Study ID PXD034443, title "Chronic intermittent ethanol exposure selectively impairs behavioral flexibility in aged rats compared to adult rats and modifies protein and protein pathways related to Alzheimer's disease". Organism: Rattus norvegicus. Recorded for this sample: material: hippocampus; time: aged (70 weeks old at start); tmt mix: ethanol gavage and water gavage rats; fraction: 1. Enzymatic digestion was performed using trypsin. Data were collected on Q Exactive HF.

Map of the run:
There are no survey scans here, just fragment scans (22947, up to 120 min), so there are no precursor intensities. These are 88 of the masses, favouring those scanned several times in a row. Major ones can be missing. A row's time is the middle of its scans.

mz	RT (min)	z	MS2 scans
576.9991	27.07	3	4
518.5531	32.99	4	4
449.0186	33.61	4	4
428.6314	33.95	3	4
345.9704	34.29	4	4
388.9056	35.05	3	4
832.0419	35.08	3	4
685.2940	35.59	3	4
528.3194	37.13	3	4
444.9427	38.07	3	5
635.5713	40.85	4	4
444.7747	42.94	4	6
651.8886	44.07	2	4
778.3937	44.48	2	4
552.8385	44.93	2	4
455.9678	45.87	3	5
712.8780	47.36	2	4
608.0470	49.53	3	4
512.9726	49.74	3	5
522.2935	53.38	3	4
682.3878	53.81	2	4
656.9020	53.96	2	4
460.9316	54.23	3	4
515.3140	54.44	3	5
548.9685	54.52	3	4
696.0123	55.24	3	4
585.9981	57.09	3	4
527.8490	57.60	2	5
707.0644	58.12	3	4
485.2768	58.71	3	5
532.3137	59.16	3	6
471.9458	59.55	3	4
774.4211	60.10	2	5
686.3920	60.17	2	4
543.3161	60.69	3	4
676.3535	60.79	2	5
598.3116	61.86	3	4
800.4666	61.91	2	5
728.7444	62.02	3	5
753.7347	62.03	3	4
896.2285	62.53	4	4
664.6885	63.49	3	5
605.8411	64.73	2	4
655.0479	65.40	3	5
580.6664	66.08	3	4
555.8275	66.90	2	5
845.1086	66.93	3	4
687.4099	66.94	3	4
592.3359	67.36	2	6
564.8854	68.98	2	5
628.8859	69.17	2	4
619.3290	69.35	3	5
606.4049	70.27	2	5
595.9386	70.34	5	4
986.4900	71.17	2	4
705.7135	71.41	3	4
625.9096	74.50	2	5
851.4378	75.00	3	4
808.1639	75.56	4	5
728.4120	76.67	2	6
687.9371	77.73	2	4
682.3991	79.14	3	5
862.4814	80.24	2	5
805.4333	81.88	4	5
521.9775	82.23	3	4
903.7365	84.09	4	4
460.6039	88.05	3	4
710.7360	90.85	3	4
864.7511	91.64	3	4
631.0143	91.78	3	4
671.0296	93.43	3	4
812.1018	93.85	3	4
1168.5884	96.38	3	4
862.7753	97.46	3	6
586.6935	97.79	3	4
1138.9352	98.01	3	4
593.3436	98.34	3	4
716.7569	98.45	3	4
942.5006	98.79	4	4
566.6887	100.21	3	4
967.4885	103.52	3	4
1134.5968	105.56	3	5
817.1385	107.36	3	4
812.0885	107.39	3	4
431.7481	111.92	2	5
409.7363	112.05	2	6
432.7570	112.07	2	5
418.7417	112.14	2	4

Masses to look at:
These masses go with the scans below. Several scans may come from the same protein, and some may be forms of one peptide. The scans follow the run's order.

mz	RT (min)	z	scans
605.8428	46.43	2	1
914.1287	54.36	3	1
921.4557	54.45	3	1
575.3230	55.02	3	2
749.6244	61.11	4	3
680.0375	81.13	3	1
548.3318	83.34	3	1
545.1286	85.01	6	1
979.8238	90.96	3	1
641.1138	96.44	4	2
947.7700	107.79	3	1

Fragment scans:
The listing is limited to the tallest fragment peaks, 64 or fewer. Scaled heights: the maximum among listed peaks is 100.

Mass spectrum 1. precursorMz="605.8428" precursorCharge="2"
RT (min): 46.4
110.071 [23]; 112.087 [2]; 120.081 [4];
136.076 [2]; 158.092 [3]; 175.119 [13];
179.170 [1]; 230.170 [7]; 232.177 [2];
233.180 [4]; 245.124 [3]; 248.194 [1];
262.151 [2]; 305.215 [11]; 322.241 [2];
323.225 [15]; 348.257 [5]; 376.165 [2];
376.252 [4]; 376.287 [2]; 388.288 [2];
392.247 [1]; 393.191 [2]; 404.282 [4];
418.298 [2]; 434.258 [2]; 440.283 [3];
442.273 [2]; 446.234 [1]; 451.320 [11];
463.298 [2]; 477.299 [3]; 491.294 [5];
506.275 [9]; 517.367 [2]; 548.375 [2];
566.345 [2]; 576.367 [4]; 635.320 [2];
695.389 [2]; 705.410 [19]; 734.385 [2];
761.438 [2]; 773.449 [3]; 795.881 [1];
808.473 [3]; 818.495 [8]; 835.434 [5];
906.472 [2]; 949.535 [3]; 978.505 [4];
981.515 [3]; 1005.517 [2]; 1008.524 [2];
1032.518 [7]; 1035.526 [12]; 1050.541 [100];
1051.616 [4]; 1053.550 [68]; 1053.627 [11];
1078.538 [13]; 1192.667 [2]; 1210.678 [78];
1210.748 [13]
Proposed peptides: {"[TMTpro]-ATVEIMSR": "99%"}
Labelled peaks:
112.087 imm(R-NH3)
158.092 y1-NH3
175.119 y1
245.124 y2-NH3
262.151 y2
305.215 whole tag
348.257 a1
376.165 y3-NH3
376.252 b1
393.191 y3
477.299 b2
506.275 y4
548.375 a3
576.367 b3
635.320 y5
705.410 b4
734.385 y6
818.495 b5
835.434 y7
949.535 b6
1210.678 precursor

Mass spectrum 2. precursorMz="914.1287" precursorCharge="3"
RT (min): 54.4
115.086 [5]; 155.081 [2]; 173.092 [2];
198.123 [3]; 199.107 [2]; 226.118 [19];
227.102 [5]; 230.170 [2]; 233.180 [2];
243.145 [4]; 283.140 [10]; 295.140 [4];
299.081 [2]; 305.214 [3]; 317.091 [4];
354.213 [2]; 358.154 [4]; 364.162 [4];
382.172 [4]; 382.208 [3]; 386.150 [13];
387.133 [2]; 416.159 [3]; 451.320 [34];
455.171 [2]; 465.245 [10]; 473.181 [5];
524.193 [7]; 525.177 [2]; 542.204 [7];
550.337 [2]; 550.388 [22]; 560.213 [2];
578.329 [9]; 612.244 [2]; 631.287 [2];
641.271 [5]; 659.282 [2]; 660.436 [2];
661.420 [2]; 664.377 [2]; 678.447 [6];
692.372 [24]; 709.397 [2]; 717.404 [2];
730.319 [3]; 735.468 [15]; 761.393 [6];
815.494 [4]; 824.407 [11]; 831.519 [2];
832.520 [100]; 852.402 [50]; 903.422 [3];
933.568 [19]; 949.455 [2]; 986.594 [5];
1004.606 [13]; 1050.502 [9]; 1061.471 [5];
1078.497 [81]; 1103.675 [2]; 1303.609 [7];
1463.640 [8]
Proposed peptides: {"[TMTpro]-C[Carbamidomethyl]LNC[Carbamidomethyl]PEPQC[Carbamidomethyl]SSVATPGQVK[TMTpro]": "99%"}
Labelled peaks:
155.081 internal PG
173.092 internal AT
198.123 internal PQ-CO
199.107 internal TP
226.118 internal PQ
227.102 internal PE
283.140 internal PGQ
305.214 whole tag
382.208 internal PGQV
386.150 internal PQC[Carbamidomethyl]
387.133 internal C[Carbamidomethyl]PE
451.320 y1
465.245 b1
473.181 internal PQC[Carbamidomethyl]S
550.337 a2
550.388 y2
560.213 internal PQC[Carbamidomethyl]SS
578.329 b2
612.244 internal PEPQC[Carbamidomethyl]
659.282 internal PQC[Carbamidomethyl]SSV
660.436 y3-H2O
661.420 y3-NH3
664.377 a3
678.447 y3
692.372 b3
735.468 y4
815.494 y5-NH3
824.407 a4
832.520 y5
852.402 b4
933.568 y6
949.455 b5
986.594 y7-H2O
1004.606 y7
1050.502 a6
1061.471 b6-NH3
1078.497 b6
1103.675 y8
1303.609 b8
1463.640 b9

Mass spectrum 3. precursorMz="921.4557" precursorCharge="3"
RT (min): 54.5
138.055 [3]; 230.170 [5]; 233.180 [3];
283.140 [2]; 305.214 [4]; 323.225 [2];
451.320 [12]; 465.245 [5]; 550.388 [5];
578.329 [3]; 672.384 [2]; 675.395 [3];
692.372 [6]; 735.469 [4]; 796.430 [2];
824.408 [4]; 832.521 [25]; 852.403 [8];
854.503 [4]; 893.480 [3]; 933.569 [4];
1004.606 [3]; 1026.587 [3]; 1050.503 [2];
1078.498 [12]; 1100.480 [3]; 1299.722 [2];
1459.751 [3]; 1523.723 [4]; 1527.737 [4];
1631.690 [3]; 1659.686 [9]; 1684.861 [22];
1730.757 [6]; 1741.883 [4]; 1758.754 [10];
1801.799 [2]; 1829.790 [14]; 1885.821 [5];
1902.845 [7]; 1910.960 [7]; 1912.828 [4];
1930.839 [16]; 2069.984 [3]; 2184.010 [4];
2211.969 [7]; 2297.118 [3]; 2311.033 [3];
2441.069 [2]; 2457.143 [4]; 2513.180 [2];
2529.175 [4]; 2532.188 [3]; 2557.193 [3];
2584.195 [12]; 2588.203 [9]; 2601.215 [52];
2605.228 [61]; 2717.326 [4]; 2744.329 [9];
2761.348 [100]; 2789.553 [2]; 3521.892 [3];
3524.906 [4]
Proposed peptides: not identified

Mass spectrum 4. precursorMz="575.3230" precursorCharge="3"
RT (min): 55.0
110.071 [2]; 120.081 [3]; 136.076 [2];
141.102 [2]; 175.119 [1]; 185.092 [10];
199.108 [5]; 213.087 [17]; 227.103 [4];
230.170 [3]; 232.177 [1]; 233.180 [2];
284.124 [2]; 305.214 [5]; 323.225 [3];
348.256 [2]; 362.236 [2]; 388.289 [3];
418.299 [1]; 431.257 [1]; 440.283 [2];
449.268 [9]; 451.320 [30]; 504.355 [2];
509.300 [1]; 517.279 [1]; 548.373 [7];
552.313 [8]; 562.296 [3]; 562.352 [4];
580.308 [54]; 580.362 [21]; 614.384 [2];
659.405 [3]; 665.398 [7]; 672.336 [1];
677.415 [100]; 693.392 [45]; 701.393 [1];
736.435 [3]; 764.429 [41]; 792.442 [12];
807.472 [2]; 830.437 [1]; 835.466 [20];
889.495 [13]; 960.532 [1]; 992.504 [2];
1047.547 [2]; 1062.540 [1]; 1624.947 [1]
Proposed peptides: {"[TMTpro]-GSMIAAPDPEK[TMTpro]": "99%"}
Labelled peaks:
185.092 internal PD-CO
199.108 internal PE-CO
213.087 internal PD
227.103 internal PE
284.124 internal APD
305.214 whole tag
362.236 b1
431.257 b2-H2O
449.268 b2
451.320 y1
552.313 a3
562.296 b3-H2O
562.352 y2-H2O
580.308 b3
580.362 y2
659.405 y3-H2O
665.398 a4
677.415 y3
693.392 b4
736.435 a5
764.429 b5
792.442 y4
807.472 a6
835.466 b6
889.495 y5
960.532 y6
1047.547 b8

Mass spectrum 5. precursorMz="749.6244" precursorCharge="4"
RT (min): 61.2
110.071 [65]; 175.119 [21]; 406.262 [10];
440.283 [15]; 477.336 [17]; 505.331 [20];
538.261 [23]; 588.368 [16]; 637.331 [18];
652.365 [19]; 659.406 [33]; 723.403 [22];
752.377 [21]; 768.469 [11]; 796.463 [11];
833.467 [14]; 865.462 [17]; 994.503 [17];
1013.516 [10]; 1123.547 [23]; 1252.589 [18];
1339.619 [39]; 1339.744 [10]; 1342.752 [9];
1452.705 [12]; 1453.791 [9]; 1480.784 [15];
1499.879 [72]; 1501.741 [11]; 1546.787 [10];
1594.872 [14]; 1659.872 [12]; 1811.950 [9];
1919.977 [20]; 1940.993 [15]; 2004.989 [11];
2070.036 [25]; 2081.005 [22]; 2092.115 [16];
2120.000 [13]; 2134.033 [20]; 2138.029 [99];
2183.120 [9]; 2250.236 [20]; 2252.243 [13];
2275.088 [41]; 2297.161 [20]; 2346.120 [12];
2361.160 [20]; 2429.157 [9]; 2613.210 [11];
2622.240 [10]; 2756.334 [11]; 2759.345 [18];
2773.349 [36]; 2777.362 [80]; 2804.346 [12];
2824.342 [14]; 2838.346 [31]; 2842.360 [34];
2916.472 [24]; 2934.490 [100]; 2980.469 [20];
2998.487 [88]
Proposed peptides: unassigned

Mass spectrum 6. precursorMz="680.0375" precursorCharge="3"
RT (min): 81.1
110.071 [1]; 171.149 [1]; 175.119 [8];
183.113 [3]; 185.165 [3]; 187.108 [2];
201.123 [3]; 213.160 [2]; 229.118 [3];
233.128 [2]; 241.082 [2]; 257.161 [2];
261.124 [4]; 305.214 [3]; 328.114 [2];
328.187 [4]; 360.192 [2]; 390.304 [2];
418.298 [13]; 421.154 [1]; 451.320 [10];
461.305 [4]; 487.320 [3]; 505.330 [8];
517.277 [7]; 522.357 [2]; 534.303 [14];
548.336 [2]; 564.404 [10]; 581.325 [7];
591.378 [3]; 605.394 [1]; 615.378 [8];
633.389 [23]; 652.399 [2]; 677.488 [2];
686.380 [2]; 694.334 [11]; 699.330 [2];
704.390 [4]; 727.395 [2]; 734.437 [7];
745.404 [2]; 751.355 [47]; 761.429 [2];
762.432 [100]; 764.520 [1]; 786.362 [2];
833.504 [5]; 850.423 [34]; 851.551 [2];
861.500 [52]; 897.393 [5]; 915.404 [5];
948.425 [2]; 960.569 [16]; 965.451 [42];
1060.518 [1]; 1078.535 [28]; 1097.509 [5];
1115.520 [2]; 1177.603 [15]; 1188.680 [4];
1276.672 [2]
Proposed peptides: {"[TMTpro]-LSQEVVLDVGC[Carbamidomethyl]PYVR": "99%"}
Labelled peaks:
175.119 y1
185.165 internal VL-CO
201.123 internal EV-CO
213.160 internal VL
229.118 internal EV
233.128 internal PY-CO
257.161 y2-NH3
261.124 internal PY
305.214 whole tag
328.187 internal EVV
360.192 internal PYV
390.304 a1
418.298 b1
421.154 internal C[Carbamidomethyl]PY
487.320 b2-H2O
505.330 b2
517.277 y4-NH3
534.303 y4
605.394 a3
615.378 b3-H2O
633.389 b3
694.334 y5
734.437 a4
745.404 b4-NH3
751.355 y6
762.432 b4
833.504 a5
850.423 y7
861.500 b5
948.425 y8-NH3
960.569 b6
965.451 y8
1060.518 y9-H2O
1078.535 y9
1177.603 y10
1188.680 b8
1276.672 y11

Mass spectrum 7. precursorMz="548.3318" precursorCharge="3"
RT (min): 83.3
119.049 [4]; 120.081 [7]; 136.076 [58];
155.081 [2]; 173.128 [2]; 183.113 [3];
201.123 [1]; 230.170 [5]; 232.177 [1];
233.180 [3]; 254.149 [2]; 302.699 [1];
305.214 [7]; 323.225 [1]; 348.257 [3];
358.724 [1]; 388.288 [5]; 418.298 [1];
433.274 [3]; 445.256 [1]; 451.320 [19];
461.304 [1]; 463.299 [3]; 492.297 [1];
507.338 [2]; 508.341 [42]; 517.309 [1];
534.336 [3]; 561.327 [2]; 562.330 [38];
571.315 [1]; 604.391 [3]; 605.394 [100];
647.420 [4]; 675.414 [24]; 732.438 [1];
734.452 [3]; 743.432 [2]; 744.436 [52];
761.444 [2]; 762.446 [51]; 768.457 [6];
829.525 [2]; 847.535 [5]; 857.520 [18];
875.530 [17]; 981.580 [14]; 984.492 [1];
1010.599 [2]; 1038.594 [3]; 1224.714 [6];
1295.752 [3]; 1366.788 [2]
Proposed peptides: {"[TMTpro]-WAISLYPGK[TMTpro]": "99%"}
Labelled peaks:
136.076 imm(Y)
155.081 internal PG
173.128 internal IS-CO
183.113 internal IS-H2O
201.123 internal IS
305.214 whole tag
451.320 y1
463.299 a1
508.341 y2
534.336 a2
562.330 b2
605.394 y3
647.420 a3
675.414 b3
734.452 a4
744.436 b4-H2O
762.446 b4
768.457 y4
847.535 a5
857.520 b5-H2O
875.530 b5
1010.599 a6
1038.594 b6

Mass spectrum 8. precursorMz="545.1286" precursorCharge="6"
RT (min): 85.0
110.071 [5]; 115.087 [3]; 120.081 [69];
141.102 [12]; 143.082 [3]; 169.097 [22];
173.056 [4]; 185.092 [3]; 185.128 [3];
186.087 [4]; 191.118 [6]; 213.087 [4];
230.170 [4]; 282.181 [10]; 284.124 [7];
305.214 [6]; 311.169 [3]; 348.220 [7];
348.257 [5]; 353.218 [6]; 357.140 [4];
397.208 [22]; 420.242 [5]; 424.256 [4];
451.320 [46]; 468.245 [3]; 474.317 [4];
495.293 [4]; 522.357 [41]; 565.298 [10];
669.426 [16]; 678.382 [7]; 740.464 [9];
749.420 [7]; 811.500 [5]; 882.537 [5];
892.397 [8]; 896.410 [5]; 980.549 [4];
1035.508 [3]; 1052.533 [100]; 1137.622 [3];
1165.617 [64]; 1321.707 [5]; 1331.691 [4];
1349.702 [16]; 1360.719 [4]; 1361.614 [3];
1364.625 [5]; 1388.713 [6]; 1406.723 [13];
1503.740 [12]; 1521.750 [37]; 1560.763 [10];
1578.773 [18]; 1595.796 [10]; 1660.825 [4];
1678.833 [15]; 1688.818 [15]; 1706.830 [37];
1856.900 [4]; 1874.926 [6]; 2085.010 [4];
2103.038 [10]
Proposed peptides: {"[TMTpro]-DYTRPDLPSGDGQPALDPAIAAAFAK[TMTpro]": "99%"}
Labelled peaks:
115.087 internal AA-CO
120.081 imm(F)
141.102 internal PA-CO
143.082 internal AA
169.097 internal PA
173.056 internal GD
185.092 internal PS
185.128 internal AL
186.087 internal GQ
213.087 internal PD
282.181 internal PAL
284.124 internal DPA
305.214 whole tag
353.218 internal PAIA
357.140 internal PSGD
397.208 internal PALD
420.242 b1
424.256 internal PAIAA
451.320 y1
495.293 internal PAIAAA
522.357 y2
565.298 b2-H2O
669.426 y3
740.464 y4
811.500 y5
882.537 y6
1035.508 b6-NH3
1052.533 b6
1137.622 a7
1165.617 b7
1321.707 a9
1331.691 b9-H2O
1349.702 b9
1388.713 b10-H2O
1406.723 b10
1503.740 b11-H2O
1521.750 b11
1560.763 b12-H2O
1578.773 b12
1678.833 a13
1688.818 b13-H2O
1706.830 b13
1856.900 b15-H2O
1874.926 b15
2085.010 b17-H2O
2103.038 b17

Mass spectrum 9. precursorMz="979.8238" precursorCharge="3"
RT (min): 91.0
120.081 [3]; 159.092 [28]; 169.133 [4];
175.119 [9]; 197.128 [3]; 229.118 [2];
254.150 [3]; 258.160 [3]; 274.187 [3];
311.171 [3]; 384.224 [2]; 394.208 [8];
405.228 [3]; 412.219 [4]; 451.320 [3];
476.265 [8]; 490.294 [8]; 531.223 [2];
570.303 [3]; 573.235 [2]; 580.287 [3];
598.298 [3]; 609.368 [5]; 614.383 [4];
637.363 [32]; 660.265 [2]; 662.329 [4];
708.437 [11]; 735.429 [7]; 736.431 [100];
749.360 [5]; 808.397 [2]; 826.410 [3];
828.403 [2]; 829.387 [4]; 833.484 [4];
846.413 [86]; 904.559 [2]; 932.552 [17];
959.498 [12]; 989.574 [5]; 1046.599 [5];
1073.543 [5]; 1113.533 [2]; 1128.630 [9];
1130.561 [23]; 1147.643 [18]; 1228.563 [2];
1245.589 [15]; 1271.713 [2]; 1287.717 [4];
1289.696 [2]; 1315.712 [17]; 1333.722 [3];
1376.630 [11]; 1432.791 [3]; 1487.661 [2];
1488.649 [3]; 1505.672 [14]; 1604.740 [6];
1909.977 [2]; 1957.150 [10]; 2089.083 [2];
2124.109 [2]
Proposed peptides: {"[TMTpro]-GQFVPVGGTWVEMDGNLPSGEAMVR": "99%"}
Labelled peaks:
120.081 imm(F)
159.092 imm(W)
169.133 internal VP-CO
175.119 y1
197.128 internal VP
229.118 internal VE
254.150 internal PVG
274.187 y2
311.171 internal PVGG
405.228 y3
412.219 internal NLPS
476.265 y4
490.294 b2
573.235 internal PSGEAM
598.298 internal PVGGTW
609.368 a3
637.363 b3
662.329 y6
708.437 a4
736.431 b4
749.360 y7
828.403 y8-H2O
829.387 y8-NH3
833.484 b5
846.413 y8
904.559 a6
932.552 b6
959.498 y9
989.574 b7
1046.599 b8
1073.543 y10
1113.533 y11-NH3
1130.561 y11
1147.643 b9
1228.563 y12-NH3
1245.589 y12
1315.712 b10-H2O
1333.722 b10
1376.630 y13
1432.791 b11
1487.661 y14-H2O
1488.649 y14-NH3
1505.672 y14
1604.740 y15

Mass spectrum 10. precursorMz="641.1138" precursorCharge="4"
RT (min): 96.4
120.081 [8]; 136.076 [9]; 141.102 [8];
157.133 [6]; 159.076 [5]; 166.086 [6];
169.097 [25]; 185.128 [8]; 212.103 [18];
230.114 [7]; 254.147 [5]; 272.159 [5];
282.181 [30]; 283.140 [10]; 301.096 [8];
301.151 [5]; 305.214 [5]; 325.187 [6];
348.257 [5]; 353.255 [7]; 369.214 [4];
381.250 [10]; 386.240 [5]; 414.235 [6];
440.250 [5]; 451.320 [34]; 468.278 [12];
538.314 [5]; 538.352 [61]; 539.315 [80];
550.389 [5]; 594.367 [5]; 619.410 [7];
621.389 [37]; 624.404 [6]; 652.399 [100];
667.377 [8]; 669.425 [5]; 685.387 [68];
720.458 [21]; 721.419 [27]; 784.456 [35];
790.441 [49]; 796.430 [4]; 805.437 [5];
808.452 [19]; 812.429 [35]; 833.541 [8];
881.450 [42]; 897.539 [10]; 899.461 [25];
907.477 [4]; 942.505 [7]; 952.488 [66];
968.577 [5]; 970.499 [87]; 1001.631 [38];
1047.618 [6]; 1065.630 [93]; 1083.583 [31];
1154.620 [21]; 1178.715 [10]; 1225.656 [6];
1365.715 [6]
Proposed peptides: {"[TMTpro]-YAIC[Carbamidomethyl]SALAASALPALVM[Oxidation]SK[TMTpro]": "99%"}
Labelled peaks:
136.076 imm(Y)
141.102 internal PA-CO
157.133 internal AI-CO
159.076 internal SA
169.097 internal PA
185.128 internal AI
212.103 internal AAS-H2O
230.114 internal AAS
272.159 internal SAL
282.181 internal ALP
301.151 internal AASA
305.214 whole tag
369.214 internal SALP
381.250 internal PALV
451.320 y1
468.278 b1
538.352 y2
539.315 b2
621.389 y3-CH4SO
624.404 a3
652.399 b3
667.377 y3-H2O
685.387 y3
720.458 y4-CH4SO
784.456 y4
812.429 b4
833.541 y5-CH4SO
881.450 b5-H2O
897.539 y5
899.461 b5
942.505 a6
952.488 b6-H2O
968.577 y6
970.499 b6
1001.631 y7-CH4SO
1047.618 y7-H2O
1065.630 y7
1083.583 b7
1154.620 b8
1178.715 y8
1225.656 b9
1365.715 b11-H2O

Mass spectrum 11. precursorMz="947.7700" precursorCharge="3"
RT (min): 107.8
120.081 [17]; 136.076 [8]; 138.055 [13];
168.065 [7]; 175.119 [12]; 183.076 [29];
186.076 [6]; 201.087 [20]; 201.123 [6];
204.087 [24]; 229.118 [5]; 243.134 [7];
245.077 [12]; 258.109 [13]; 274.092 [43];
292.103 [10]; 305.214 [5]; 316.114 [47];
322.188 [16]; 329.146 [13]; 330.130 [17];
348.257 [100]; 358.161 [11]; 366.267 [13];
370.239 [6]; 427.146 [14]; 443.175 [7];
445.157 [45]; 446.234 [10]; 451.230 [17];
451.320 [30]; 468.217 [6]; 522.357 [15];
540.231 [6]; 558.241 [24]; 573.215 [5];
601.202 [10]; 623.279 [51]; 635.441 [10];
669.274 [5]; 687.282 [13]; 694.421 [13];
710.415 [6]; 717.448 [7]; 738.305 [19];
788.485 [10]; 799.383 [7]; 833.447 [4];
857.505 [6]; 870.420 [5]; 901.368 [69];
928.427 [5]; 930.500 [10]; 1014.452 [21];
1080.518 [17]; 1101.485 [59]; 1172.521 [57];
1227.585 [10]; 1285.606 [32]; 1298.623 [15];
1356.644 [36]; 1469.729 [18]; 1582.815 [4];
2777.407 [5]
Proposed peptides: {"[Acetyl]-SAEDLEAQEDELLALASIYDGDEFR": "99%"}
Labelled peaks:
120.081 imm(F)
136.076 imm(Y)
175.119 y1
183.076 b2-H2O
201.087 b2
201.123 internal SI
229.118 internal DL
243.134 internal LE
245.077 internal ED
258.109 internal QE
316.114 internal AED
322.188 y2
329.146 internal EAQ
330.130 b3
358.161 internal EDL
427.146 b4-H2O
445.157 b4
451.230 y3
540.231 b5-H2O
558.241 b5
623.279 y5
669.274 b6-H2O
687.282 b6
738.305 y6
901.368 y7
1014.452 y8
1101.485 y9
1172.521 y10
1285.606 y11
1356.644 y12
1469.729 y13
1582.815 y14

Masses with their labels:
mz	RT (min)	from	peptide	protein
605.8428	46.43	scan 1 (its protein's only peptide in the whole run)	[TMTpro]-ATVEIMSR	Aadat (rests on one peptide)
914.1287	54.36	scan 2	[TMTpro]-C[Carbamidomethyl]LNC[Carbamidomethyl]PEPQC[Carbamidomethyl]SSVATPGQVK[TMTpro]	Rnf14
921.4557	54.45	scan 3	not assigned	-
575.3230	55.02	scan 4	[TMTpro]-GSMIAAPDPEK[TMTpro]	Man2c1
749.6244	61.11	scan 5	not assigned	-
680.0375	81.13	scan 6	[TMTpro]-LSQEVVLDVGC[Carbamidomethyl]PYVR	Man2c1
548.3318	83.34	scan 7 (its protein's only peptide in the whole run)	[TMTpro]-WAISLYPGK[TMTpro]	Pomgnt2 (rests on one peptide)
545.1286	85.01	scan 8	[TMTpro]-DYTRPDLPSGDGQPALDPAIAAAFAK[TMTpro]	Ptbp2
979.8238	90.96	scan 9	[TMTpro]-GQFVPVGGTWVEMDGNLPSGEAMVR	Man2c1
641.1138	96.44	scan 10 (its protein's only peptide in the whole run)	[TMTpro]-YAIC[Carbamidomethyl]SALAASALPALVM[Oxidation]SK[TMTpro]	Rpl4 (rests on one peptide)
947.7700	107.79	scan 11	[Acetyl]-SAEDLEAQEDELLALASIYDGDEFR	Rnf14

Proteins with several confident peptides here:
- Scans 2 and 11: 2 peptides of E3 ubiquitin-protein ligase RNF14 (Rnf14, A6J3G1). These scans cover residues 2-26 and 267-285 of its 479 residues.
- Scans 4, 6 and 9: 3 peptides of Alpha-mannosidase 2C1 (Man2c1, P21139). These scans cover residues 158-168, 323-347 and 783-797 of its 1040 residues.